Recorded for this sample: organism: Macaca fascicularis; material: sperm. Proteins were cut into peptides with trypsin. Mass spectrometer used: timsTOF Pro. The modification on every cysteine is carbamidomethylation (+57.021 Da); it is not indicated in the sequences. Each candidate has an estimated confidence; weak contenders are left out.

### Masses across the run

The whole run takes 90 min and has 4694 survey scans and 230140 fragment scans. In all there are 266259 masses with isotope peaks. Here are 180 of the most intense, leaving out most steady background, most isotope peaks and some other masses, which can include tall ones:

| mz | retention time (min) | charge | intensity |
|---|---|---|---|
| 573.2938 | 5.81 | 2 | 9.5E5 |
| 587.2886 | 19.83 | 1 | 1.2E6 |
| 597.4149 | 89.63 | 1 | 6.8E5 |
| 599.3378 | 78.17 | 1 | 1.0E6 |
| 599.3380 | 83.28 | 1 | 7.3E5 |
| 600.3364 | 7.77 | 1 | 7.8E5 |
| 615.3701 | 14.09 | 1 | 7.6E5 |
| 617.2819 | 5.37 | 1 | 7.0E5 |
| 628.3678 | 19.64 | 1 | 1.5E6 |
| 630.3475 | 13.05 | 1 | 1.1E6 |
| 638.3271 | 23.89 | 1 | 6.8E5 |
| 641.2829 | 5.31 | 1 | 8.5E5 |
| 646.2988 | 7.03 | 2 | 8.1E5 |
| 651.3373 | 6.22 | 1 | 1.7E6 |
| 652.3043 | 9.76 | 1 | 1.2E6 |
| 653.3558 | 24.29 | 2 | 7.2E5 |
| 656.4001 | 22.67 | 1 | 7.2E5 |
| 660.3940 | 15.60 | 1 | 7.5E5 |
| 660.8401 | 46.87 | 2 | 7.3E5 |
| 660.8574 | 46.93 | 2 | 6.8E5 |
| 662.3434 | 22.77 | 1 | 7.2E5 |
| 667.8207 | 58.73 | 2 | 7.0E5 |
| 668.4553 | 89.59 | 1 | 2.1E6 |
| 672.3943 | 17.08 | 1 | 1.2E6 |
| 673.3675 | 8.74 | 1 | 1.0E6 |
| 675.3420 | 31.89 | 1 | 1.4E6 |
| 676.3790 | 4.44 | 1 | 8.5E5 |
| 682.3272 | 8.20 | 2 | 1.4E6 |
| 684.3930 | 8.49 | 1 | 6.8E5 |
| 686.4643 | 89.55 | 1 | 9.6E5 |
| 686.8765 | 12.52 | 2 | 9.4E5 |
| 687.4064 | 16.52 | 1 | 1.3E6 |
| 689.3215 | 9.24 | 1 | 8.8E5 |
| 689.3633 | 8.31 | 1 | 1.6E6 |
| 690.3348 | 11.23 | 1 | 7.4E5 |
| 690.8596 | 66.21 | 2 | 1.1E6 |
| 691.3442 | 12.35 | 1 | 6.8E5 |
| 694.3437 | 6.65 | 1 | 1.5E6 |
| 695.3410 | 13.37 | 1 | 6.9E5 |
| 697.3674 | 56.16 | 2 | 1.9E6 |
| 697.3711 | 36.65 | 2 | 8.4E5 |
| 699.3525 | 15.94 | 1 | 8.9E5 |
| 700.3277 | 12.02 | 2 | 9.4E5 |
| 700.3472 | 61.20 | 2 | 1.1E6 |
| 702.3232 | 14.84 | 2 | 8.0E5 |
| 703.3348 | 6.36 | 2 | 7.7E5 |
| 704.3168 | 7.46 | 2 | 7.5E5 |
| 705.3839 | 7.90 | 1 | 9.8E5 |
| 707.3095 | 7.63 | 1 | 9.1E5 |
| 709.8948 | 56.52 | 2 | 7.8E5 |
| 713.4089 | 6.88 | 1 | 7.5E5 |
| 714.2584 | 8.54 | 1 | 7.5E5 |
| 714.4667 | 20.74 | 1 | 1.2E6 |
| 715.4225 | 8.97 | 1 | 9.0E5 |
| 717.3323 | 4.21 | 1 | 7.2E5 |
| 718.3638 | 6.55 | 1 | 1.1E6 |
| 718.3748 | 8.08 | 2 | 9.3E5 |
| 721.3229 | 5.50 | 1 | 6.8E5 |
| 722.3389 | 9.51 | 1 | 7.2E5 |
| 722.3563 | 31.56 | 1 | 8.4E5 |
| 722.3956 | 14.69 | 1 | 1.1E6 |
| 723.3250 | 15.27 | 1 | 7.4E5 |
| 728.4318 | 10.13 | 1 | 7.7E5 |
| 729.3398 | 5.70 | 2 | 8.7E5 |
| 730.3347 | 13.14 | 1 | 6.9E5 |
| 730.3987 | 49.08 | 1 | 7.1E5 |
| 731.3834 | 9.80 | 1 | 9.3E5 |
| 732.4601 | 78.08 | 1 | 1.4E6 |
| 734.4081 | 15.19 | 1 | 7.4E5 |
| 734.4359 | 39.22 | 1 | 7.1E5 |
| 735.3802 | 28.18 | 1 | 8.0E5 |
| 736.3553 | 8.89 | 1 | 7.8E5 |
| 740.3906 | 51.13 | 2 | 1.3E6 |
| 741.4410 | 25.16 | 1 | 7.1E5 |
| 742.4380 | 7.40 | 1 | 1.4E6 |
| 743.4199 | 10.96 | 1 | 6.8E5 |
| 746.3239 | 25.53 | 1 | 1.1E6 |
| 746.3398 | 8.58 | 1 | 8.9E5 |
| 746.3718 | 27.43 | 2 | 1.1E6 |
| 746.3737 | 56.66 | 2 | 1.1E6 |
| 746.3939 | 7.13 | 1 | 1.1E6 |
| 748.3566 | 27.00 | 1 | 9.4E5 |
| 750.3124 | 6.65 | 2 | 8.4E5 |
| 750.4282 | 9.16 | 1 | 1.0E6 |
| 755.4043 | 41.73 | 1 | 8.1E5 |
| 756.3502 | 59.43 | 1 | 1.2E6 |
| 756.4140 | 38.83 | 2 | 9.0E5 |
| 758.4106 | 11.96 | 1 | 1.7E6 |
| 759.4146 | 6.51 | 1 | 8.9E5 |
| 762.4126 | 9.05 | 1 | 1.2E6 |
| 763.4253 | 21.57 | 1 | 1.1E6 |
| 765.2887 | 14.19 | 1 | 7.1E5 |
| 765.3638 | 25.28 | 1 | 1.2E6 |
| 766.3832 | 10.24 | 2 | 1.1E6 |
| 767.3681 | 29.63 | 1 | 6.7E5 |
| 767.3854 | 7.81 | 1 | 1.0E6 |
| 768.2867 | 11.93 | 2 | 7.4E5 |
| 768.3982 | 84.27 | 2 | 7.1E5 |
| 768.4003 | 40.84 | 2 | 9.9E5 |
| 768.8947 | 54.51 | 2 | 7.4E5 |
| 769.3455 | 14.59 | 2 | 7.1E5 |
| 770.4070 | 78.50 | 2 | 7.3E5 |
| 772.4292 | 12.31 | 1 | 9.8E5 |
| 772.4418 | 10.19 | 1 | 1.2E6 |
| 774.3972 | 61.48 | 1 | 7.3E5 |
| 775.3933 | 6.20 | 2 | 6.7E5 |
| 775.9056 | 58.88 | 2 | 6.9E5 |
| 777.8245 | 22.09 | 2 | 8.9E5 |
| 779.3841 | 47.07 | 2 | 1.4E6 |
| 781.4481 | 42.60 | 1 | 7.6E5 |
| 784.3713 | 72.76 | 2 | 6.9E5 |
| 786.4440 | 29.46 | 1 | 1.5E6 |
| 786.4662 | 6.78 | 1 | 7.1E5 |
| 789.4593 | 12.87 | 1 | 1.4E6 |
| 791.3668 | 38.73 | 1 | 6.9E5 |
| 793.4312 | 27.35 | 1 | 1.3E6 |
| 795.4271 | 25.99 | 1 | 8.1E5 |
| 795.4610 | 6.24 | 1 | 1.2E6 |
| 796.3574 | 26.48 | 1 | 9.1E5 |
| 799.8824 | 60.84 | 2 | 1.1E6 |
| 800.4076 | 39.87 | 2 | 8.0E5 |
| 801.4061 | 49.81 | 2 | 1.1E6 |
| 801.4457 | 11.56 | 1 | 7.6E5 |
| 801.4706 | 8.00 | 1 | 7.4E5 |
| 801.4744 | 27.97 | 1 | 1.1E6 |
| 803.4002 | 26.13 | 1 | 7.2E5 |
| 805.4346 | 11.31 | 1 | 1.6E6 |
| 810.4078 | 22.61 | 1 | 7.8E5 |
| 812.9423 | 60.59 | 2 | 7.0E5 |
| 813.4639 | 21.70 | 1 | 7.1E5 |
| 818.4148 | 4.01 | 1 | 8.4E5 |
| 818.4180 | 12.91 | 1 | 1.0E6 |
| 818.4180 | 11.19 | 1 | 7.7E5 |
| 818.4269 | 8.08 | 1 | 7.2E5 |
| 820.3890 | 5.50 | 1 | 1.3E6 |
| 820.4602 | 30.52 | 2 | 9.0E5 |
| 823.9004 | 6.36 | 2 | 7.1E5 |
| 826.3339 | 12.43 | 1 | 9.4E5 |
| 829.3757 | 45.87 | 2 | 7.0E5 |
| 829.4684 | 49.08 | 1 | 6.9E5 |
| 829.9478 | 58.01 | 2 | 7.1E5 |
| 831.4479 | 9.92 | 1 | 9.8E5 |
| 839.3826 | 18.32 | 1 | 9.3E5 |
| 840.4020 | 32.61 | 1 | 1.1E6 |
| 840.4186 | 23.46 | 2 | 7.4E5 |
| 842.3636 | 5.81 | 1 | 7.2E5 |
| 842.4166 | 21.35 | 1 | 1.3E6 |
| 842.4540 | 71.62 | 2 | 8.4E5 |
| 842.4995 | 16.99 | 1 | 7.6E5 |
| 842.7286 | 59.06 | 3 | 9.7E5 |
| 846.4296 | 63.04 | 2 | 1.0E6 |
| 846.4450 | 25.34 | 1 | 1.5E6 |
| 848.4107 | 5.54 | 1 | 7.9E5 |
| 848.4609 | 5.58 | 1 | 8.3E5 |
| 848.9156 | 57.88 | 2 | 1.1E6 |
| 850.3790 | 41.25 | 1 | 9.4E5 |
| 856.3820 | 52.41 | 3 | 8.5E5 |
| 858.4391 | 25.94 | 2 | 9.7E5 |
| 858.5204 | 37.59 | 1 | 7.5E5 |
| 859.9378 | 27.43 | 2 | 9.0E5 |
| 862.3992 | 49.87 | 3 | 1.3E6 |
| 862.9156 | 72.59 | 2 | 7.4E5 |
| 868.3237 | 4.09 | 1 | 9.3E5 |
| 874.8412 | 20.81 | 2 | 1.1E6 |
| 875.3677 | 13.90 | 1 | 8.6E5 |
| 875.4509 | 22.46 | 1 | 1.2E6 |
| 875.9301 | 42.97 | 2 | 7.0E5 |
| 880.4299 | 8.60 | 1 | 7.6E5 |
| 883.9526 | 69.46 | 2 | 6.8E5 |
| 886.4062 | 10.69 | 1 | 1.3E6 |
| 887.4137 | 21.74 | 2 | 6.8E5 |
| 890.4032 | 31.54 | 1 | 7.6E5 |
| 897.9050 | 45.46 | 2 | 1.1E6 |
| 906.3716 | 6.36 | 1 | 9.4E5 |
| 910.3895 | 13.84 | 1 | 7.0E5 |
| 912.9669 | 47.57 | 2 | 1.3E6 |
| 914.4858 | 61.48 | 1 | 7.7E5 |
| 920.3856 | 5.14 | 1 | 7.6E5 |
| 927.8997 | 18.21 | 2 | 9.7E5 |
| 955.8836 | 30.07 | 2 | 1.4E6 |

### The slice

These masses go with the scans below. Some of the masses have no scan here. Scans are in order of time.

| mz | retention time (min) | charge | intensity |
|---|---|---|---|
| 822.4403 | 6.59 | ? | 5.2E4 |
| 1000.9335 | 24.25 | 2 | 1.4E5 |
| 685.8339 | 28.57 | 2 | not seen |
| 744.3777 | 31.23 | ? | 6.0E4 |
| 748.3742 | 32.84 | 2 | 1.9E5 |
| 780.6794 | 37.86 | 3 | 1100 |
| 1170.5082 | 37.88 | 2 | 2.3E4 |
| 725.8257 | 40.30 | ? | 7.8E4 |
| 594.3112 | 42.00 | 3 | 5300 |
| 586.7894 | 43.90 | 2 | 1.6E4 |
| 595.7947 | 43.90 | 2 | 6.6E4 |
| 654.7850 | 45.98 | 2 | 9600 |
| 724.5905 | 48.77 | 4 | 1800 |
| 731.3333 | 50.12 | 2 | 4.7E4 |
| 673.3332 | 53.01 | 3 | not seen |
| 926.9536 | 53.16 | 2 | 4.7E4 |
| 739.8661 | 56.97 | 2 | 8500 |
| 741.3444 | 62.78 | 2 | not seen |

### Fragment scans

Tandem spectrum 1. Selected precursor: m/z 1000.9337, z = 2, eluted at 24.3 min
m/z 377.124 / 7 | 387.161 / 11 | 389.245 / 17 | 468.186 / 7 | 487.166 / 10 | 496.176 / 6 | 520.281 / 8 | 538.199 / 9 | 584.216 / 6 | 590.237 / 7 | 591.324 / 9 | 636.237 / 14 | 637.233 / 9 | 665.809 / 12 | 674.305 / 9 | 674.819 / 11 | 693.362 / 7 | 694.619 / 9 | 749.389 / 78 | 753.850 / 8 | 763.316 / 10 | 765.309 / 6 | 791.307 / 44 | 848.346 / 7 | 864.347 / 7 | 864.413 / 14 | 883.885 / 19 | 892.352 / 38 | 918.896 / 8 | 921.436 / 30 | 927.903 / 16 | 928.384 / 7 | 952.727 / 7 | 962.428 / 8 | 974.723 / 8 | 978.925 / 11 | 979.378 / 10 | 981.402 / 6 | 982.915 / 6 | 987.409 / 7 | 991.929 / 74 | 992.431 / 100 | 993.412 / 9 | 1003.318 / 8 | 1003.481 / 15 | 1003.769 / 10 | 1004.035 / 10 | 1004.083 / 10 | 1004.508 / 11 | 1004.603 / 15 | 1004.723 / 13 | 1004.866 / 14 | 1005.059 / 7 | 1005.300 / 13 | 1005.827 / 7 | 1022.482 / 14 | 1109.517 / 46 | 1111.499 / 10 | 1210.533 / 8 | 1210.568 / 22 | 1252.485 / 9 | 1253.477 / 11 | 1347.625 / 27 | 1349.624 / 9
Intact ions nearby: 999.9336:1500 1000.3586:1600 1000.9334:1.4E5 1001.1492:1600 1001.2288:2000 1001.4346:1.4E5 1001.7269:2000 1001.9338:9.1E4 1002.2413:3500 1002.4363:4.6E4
Best match: FSCTSAHTSTGDGTAMITR
Conf.: high, 99%
Labelled peaks: y3 (389.25); y4 (520.28); y5 (591.32); y7 (749.39); y8 (864.41); y9 (921.44); y10 (1022.48); y11 (1109.52); y12 (1210.57); y13 (1347.63); y13^2+ (674.31); y17^2+ (883.89); b4 (496.18); b7 (791.31); b8 (892.35); b9 (979.38); b12 (1252.49); y13-NH3^2+ (665.81); y18-NH3^2+ (918.90); b3-H2O (377.12); b6-H2O (636.24); a4 (468.19); a7 (763.32); p-H2O^2+ (991.93); p-NH3^2+ (992.43)

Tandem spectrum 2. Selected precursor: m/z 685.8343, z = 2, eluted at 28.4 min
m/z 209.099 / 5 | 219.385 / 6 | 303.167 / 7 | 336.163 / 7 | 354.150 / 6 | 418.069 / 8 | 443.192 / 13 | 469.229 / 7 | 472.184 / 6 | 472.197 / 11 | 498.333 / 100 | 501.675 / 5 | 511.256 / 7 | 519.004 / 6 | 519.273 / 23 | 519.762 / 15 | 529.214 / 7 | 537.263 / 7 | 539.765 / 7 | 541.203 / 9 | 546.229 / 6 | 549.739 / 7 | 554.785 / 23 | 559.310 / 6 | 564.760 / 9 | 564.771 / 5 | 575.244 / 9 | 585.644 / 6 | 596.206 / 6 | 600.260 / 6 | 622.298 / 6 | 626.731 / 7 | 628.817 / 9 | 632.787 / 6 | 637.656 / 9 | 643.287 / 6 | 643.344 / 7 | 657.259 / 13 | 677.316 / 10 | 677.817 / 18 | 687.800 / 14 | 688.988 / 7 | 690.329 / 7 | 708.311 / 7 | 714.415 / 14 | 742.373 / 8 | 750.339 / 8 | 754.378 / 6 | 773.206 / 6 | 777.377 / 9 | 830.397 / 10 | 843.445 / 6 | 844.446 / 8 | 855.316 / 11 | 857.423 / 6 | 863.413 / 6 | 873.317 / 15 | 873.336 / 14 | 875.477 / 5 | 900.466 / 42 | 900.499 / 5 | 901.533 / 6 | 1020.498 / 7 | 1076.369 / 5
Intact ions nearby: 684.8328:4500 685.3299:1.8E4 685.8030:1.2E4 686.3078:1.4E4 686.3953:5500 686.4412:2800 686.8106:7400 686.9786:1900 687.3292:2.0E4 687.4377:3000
Best match: DFAHGETDPLIR
Conf.: high, 99%
Labelled peaks: y4 (498.33); y6 (714.42); y7 (843.45); y8 (900.47); y9^2+ (519.27); y10^2+ (554.79); b6 (657.26); b8 (873.34); y9-NH3 (1020.50); b8-H2O (855.32); p-NH3^2+ (677.32)

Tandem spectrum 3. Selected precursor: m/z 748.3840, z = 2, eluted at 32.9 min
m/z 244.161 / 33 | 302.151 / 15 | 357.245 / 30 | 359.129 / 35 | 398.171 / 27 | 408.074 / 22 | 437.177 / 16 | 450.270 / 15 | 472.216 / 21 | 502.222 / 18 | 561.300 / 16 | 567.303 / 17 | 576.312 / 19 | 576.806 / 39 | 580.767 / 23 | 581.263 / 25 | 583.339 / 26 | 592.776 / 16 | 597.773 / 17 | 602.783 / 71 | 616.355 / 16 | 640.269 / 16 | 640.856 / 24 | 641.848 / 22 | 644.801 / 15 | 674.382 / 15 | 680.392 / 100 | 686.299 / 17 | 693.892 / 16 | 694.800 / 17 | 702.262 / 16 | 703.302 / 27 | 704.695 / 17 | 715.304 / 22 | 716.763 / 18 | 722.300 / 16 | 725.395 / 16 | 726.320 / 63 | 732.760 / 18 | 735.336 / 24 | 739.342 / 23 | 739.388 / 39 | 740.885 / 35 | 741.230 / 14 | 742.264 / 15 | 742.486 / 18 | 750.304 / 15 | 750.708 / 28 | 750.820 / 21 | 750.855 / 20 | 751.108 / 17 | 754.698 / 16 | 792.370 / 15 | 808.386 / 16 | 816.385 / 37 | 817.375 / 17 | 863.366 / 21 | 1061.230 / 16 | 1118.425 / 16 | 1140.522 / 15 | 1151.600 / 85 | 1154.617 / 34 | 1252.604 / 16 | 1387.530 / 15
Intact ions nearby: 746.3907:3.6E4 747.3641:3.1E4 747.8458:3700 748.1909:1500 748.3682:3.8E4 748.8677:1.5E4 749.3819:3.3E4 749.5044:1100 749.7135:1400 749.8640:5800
Best match: TDKPTCIPPELPK
Conf.: high, 99%
Labelled peaks: y2 (244.16); y3 (357.25); y5 (583.34); y6 (680.39); y10 (1151.60); b6 (703.30); b7 (816.39); b11 (1252.60); y10-H2O^2+ (567.30); p-H2O^2+ (739.39); int PTCI (472.22)

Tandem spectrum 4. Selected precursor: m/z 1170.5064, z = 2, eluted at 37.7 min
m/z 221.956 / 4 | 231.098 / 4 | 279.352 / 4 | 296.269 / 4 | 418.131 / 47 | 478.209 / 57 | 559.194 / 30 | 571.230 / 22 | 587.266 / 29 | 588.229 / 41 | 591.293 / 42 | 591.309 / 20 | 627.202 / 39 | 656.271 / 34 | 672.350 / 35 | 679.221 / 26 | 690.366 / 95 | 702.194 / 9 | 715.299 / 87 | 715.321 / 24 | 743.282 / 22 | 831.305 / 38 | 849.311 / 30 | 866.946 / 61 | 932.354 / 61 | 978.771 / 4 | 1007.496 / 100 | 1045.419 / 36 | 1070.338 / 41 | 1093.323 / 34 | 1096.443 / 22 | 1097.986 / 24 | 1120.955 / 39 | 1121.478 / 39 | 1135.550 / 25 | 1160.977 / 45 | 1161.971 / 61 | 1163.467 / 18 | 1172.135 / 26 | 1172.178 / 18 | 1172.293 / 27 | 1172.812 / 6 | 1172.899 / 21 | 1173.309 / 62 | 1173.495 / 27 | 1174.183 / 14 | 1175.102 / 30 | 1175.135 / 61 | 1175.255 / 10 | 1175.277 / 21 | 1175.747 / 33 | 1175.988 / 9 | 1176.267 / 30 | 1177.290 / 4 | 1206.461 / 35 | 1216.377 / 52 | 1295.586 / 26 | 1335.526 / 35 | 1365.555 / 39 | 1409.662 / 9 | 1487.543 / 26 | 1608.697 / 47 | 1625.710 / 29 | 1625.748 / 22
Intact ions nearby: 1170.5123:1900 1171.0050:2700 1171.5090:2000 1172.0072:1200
Best match: VPSACAEGCICQPGYVLSEDK
Conf.: fairly high, 90%
Labelled peaks: y4 (478.21); y5 (591.29); y6 (690.37); y9 (1007.50); y10 (1135.55); y11 (1295.59); y14 (1625.71); y20^2+ (1120.96); b7 (715.30); b9 (932.35); b10 (1045.42); y6-H2O (672.35); y14-NH3 (1608.70)

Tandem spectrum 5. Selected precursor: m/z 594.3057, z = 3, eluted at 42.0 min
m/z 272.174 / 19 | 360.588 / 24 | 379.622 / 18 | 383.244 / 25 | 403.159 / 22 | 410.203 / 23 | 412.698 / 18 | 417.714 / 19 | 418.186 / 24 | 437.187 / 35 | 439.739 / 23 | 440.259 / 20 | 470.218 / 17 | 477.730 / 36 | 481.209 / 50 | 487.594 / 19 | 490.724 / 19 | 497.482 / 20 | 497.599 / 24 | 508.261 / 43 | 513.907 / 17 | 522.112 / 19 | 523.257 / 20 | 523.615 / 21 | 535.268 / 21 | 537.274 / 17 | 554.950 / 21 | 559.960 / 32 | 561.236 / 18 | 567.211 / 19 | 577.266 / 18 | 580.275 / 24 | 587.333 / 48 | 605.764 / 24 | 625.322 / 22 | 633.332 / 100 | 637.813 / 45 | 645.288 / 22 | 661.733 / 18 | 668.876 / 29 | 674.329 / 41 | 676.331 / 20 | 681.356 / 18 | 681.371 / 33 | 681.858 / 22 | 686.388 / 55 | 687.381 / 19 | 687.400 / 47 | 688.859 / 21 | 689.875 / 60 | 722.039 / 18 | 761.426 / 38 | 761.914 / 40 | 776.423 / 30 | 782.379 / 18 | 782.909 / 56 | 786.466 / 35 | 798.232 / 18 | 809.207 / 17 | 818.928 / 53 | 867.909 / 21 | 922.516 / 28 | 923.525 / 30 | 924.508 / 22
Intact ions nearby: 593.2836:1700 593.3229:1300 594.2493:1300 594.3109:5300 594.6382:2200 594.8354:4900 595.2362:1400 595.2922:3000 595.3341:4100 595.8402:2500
Best match: TDWLDGK(carb)HVVFGHVK
Conf.: medium, 80%
Lower-ranked matches: something unlisted (very low, 20%)
Labelled peaks: y3 (383.24); y4 (440.26); y5 (587.33); y6 (686.39); y8 (922.52); y11^2+ (633.33); y12^2+ (689.88); y13^2+ (782.91); b3 (403.16); y12-NH3^2+ (681.37); int DGK(carb)H (481.21); y8 isotope (923.53)

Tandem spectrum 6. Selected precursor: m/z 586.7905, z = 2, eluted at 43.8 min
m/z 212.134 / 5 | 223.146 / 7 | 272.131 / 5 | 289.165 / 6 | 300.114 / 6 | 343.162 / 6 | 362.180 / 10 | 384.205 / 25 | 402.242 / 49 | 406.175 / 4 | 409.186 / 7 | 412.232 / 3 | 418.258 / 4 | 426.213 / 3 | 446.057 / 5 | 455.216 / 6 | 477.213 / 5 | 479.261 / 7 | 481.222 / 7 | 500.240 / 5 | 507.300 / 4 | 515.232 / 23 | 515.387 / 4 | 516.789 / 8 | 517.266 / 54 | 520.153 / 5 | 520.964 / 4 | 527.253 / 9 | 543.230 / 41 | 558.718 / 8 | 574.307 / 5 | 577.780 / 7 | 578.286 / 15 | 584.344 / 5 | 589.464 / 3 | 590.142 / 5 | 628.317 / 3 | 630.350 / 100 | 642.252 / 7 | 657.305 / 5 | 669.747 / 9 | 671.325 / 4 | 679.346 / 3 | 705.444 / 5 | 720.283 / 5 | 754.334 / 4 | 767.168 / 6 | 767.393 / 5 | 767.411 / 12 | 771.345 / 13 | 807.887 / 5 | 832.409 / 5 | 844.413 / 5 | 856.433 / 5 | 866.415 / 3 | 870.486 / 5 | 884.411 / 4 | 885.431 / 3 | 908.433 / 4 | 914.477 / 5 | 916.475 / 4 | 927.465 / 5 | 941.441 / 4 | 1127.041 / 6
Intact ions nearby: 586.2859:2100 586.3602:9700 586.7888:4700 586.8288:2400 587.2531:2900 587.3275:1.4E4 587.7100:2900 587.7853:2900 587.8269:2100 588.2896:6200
Best match: (pyro)-EFFHIDIGGR
Conf.: medium, 65%
Lower-ranked matches: something unlisted (very low, 35%)
Labelled peaks: y3 (289.17); y4 (402.24); y5 (517.27); y6 (630.35); y7 (767.41); y7^2+ (384.21); y8 (914.48); b3 (406.18); b4 (543.23); b6 (771.35); b7 (884.41); b8 (941.44); y3-NH3 (272.13); y5-NH3 (500.24); b7-H2O (866.42); a4 (515.23); p-H2O^2+ (577.78); p-NH3^2+ (578.29)

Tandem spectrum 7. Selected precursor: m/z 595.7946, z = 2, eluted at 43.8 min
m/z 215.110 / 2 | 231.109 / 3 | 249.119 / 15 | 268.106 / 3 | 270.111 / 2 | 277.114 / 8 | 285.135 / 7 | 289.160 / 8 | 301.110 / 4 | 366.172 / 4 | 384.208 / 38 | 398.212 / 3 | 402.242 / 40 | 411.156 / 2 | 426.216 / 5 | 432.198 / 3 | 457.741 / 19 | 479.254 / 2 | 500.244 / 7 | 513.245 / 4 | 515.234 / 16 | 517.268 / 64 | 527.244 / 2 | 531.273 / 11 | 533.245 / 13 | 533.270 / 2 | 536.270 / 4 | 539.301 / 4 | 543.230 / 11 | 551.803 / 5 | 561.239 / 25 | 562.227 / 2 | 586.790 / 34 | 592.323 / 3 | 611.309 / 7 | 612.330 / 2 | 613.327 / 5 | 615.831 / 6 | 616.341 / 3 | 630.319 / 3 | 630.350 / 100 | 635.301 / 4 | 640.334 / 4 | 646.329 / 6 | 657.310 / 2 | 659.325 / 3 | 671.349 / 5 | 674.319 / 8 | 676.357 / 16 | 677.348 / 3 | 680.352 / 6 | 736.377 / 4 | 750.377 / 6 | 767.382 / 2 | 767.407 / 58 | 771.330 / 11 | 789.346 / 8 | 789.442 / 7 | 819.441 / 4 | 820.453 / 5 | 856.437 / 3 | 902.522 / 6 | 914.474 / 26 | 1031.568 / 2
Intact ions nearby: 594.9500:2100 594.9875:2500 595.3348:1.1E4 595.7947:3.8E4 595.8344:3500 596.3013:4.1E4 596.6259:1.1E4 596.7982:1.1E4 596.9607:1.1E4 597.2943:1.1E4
Best match: EFFHIDIGGR
Conf.: high, 99%
Labelled peaks: y3 (289.16); y4 (402.24); y5 (517.27); y6 (630.35); y7 (767.41); y7^2+ (384.21); y8 (914.47); y8^2+ (457.74); y9^2+ (531.27); b2 (277.11); b4 (561.24); b5 (674.32); b6 (789.35); y2-NH3 (215.11); y5-NH3 (500.24); y6-NH3 (613.33); y7-NH3 (750.38); b4-H2O (543.23); b6-H2O (771.33); a2 (249.12); a4 (533.25); a5 (646.33); p-H2O^2+ (586.79); int HID (366.17); int FHI (398.21); int FFH (432.20); int HIDI (479.25)

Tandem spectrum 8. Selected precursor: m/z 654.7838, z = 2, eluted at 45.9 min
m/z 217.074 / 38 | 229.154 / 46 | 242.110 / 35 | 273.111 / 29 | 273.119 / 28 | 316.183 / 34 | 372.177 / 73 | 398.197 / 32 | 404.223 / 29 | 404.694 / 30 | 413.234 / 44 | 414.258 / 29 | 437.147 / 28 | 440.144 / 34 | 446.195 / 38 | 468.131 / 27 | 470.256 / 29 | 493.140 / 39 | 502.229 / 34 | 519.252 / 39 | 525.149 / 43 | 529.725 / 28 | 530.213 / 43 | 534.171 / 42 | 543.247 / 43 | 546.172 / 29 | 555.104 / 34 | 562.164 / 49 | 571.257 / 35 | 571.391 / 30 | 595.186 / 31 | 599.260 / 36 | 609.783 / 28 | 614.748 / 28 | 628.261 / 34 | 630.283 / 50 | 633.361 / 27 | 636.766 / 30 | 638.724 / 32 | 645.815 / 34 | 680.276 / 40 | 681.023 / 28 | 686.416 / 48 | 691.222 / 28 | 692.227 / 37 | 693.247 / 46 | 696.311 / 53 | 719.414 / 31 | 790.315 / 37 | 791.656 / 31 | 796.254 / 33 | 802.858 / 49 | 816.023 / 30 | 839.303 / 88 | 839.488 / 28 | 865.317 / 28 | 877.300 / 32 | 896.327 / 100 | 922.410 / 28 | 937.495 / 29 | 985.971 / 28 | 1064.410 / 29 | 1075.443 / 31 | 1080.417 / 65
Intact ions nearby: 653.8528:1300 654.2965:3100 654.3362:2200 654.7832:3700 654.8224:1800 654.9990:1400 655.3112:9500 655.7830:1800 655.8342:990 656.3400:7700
Best match: SQGVFCCGPSPL
Conf.: high, 99%
Labelled peaks: y2 (229.15); y3 (316.18); y4 (413.23); y5 (470.26); y6 (630.28); y7 (790.32); b3 (273.12); b5 (519.25); b7 (839.30); b8 (896.33); b10 (1080.42); y10-H2O (1075.44); b5-NH3 (502.23); int GPS (242.11); int FCC (468.13); int FCCG (525.15)

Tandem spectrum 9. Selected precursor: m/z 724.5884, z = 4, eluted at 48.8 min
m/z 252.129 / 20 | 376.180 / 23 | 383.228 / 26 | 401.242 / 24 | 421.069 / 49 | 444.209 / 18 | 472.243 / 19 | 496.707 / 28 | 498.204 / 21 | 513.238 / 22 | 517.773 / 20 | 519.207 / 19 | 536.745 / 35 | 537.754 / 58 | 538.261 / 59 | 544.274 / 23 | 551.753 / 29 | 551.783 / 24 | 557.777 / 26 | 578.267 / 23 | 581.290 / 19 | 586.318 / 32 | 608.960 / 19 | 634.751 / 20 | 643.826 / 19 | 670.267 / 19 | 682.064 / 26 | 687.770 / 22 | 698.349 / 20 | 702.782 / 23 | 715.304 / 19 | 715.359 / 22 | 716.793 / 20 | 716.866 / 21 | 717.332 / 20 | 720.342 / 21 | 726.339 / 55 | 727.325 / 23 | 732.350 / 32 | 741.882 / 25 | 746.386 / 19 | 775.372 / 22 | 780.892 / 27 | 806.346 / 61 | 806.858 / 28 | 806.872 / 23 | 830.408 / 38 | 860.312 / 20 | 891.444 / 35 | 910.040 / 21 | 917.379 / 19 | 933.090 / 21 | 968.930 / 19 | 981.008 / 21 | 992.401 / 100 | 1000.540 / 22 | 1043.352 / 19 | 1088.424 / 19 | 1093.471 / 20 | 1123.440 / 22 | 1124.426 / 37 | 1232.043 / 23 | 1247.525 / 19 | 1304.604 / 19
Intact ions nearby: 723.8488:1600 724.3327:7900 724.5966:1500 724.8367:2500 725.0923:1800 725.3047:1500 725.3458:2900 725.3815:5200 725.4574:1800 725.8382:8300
Best match: VACLIHHQDPLFLDLMGTCHSDSTK
Conf.: fairly high, 90%
Labelled peaks: y9 (992.40); y9^2+ (496.71); y10 (1123.44); y14^2+ (806.35); y17^2+ (968.93); y23^4+ (682.06); b9^2+ (537.75); b14^2+ (830.41); y8-H2O (917.38); int FLD (376.18); int PLFLD (586.32)

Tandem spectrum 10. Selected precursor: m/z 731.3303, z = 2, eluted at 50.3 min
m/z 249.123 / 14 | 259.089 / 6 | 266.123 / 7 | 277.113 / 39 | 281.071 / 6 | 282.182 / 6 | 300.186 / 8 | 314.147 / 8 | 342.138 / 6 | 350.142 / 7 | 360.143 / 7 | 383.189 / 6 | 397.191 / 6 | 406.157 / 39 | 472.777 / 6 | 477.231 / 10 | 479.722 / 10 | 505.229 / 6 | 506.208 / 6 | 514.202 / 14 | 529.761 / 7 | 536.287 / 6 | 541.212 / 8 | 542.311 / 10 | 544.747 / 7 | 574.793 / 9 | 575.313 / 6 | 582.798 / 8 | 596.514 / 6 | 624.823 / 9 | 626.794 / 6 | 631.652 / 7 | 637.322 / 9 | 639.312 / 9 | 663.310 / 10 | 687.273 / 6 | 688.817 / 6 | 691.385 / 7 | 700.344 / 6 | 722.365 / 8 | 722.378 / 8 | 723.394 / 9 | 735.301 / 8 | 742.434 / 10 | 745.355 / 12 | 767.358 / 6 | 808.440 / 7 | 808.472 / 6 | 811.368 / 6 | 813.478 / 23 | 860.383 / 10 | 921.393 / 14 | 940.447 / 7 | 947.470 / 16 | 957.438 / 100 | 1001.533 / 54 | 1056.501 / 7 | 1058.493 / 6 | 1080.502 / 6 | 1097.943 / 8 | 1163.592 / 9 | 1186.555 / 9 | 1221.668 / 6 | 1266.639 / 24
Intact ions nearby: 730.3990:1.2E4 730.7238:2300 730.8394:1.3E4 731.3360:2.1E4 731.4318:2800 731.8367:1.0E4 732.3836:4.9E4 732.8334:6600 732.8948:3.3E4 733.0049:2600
Best match: FEEVPDYMYLR
Conf.: fairly high, 90%
Labelled peaks: y5 (745.36); y6 (860.38); y7 (957.44); y8 (1056.50); b2 (277.11); b3 (406.16); b4 (505.23); a2 (249.12); a4 (477.23)

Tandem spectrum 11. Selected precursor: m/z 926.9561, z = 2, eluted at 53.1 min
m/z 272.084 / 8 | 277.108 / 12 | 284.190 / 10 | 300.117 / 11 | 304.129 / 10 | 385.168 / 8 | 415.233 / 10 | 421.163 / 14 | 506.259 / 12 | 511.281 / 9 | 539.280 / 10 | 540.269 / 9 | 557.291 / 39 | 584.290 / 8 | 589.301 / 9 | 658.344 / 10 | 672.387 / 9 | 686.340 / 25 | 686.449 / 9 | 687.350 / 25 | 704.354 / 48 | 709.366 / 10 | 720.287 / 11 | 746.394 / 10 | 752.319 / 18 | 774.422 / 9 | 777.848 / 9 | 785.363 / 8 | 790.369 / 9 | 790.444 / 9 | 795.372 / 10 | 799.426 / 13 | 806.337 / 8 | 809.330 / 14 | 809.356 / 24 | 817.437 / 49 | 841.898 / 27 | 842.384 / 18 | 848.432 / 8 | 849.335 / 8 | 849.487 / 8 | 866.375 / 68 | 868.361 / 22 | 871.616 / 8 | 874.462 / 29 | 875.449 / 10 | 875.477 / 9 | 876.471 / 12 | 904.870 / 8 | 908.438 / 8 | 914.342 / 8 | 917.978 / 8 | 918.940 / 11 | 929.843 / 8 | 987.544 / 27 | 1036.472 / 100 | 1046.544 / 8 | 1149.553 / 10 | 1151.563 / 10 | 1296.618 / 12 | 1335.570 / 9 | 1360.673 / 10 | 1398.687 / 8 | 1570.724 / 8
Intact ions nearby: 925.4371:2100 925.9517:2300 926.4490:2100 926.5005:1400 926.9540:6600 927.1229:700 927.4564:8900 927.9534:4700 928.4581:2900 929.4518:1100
Best match: AVIGSEFIGIGGNYDGAGR
Conf.: high, 99%
Labelled peaks: y7 (752.32); y8 (809.36); y9 (866.38); y11 (1036.47); y12 (1149.55); y13 (1296.62); y16^2+ (785.36); y17^2+ (841.90); b3 (284.19); b6 (557.29); b7 (704.35); b8 (817.44); b9 (874.46); b10 (987.54); y9-NH3 (849.34); b6-H2O (539.28); b7-H2O (686.34); b8-H2O (799.43); b14-H2O (1360.67)

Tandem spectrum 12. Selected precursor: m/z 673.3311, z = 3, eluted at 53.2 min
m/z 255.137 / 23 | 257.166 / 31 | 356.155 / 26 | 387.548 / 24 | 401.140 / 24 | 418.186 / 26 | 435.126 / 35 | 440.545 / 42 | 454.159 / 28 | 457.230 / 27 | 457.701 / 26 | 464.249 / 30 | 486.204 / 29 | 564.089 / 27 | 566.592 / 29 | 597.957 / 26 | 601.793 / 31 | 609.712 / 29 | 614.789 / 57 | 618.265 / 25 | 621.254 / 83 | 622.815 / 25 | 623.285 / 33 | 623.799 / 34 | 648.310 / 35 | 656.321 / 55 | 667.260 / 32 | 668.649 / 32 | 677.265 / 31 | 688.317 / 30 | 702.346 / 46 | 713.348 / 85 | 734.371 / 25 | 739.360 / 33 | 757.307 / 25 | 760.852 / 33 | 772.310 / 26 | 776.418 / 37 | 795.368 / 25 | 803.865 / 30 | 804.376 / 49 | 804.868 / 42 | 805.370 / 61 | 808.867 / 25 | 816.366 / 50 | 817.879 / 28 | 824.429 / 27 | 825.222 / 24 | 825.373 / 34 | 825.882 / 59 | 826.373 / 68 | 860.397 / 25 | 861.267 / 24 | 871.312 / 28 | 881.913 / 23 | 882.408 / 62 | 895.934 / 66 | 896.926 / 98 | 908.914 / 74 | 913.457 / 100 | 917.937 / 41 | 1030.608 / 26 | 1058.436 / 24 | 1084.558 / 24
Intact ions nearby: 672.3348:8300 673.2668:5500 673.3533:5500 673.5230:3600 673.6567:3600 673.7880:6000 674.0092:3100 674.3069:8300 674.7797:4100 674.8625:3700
Best match: ALAIEEFCK(carb)SLGHACIR
Conf.: fairly high, 90%
Labelled peaks: y5 (656.32); y6 (713.35); y8 (913.46); y8^2+ (457.23); y9 (1084.56); y12^2+ (760.85); y13^2+ (825.37); y14^2+ (881.91); y13-H2O^2+ (816.37); y15-NH3^2+ (908.91); y13^2+ isotope (825.88)

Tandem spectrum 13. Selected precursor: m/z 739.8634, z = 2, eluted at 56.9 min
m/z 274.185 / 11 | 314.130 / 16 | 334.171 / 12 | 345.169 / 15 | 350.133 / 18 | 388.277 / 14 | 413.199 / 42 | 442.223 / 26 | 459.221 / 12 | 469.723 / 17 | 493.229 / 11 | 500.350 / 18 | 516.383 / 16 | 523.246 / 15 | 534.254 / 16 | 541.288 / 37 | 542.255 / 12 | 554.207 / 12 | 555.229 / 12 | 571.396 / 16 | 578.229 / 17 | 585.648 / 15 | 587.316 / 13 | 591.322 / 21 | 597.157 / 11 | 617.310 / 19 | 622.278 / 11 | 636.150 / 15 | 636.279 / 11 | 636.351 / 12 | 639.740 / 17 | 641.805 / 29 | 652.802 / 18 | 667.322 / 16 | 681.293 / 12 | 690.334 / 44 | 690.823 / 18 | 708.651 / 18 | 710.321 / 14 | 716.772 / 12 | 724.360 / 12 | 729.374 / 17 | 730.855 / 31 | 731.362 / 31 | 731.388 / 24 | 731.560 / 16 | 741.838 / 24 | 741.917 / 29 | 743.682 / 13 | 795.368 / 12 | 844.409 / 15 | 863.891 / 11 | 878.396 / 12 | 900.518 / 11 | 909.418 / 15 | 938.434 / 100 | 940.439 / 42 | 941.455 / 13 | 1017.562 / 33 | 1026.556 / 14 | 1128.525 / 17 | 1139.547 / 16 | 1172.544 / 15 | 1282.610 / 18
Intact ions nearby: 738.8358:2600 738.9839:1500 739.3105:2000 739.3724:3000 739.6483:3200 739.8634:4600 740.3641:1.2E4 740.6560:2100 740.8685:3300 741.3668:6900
Best match: VPDTKPSMFDVSR
Conf.: very low, 35%
Lower-ranked matches: something unlisted (medium, 65%)
Labelled peaks: y8 (938.43); y8^2+ (469.72); y11 (1282.61); y11^2+ (641.81); y12^2+ (690.33); b4 (413.20); b5 (541.29); b12^2+ (652.80); y4-NH3 (459.22); p-H2O^2+ (730.86); p-NH3^2+ (731.36); int PDT (314.13); int PSMFD (578.23)

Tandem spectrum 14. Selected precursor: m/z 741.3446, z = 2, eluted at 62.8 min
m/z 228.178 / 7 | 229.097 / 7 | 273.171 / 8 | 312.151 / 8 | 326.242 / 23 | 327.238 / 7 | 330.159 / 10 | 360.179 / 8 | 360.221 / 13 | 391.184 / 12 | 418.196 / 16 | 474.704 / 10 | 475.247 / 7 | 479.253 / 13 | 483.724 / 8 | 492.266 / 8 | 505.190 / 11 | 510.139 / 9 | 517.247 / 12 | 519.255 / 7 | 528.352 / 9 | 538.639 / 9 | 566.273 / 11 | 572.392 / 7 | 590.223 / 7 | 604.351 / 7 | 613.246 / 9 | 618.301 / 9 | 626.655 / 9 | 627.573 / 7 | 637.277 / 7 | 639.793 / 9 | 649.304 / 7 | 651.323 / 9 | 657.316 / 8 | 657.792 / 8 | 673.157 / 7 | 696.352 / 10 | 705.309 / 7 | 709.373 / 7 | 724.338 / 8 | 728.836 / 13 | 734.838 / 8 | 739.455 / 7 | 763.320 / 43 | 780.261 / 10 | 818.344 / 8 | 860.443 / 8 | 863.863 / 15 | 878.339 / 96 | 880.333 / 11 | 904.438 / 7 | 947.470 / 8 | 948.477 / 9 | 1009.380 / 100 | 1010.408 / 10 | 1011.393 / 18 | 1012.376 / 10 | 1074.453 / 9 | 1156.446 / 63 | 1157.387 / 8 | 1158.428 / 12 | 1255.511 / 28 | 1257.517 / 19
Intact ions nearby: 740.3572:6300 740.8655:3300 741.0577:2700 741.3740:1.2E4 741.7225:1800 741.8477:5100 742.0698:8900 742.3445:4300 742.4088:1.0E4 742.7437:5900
Best match: LLVFMDDMNMPR
Conf.: high, 99%
Labelled peaks: y4 (517.25); y6 (763.32); y7 (878.34); y8 (1009.38); y8^2+ (505.19); y9 (1156.45); y10 (1255.51); b3 (326.24); b5 (604.35); int MP (229.10); int LVF (360.22)

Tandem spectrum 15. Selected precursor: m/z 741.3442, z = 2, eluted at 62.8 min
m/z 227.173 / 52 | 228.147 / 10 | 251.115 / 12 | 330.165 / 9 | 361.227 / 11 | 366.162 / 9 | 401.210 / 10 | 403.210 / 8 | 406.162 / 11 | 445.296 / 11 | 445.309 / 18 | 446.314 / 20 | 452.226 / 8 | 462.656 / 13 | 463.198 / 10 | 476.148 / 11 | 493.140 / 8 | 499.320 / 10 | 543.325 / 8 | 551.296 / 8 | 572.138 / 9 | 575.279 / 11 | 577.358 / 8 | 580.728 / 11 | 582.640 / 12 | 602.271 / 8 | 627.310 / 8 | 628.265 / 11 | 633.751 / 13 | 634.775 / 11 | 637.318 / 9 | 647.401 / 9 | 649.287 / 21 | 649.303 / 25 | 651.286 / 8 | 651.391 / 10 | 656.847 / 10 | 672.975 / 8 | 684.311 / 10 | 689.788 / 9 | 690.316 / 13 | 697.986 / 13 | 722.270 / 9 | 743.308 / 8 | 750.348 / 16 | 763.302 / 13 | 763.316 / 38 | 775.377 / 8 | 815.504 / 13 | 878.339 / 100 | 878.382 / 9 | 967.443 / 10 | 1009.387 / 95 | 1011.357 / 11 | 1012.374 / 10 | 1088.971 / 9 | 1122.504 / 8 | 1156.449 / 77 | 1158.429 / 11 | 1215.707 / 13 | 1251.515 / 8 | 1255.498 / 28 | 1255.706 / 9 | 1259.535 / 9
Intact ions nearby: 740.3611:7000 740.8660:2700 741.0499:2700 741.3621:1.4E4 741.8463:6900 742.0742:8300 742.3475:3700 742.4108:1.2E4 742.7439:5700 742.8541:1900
Same precursor as scan 14 and at about the same time. The peaks in common include that scan's y6, y7, y8, y9 and y10.
Best match: LLVFMDDMNMPR
Conf.: high, 99%
Labelled peaks: y3 (403.21); y6 (763.32); y7 (878.34); y8 (1009.39); y9 (1156.45); y10 (1255.50); y10^2+ (628.27); b2 (227.17); int MDDM (493.14)

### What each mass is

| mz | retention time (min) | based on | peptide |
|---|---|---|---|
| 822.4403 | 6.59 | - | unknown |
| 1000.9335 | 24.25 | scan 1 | FSCTSAHTSTGDGTAMITR |
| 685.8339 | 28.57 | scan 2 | DFAHGETDPLIR |
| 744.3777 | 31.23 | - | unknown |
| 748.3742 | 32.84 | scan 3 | TDKPTCIPPELPK |
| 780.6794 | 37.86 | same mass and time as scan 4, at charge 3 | VPSACAEGCICQPGYVLSEDK |
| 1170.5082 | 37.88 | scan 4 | VPSACAEGCICQPGYVLSEDK |
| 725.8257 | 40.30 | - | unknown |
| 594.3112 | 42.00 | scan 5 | TDWLDGK(carb)HVVFGHVK (uncertain) |
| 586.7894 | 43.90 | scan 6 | (pyro)-EFFHIDIGGR (uncertain) |
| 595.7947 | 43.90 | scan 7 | EFFHIDIGGR |
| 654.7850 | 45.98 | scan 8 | SQGVFCCGPSPL |
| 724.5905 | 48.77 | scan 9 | VACLIHHQDPLFLDLMGTCHSDSTK |
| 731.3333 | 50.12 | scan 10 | FEEVPDYMYLR |
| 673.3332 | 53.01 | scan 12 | ALAIEEFCK(carb)SLGHACIR |
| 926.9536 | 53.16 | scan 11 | AVIGSEFIGIGGNYDGAGR |
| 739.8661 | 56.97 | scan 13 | VPDTKPSMFDVSR (only a guess) |
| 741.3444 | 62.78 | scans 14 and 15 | LLVFMDDMNMPR |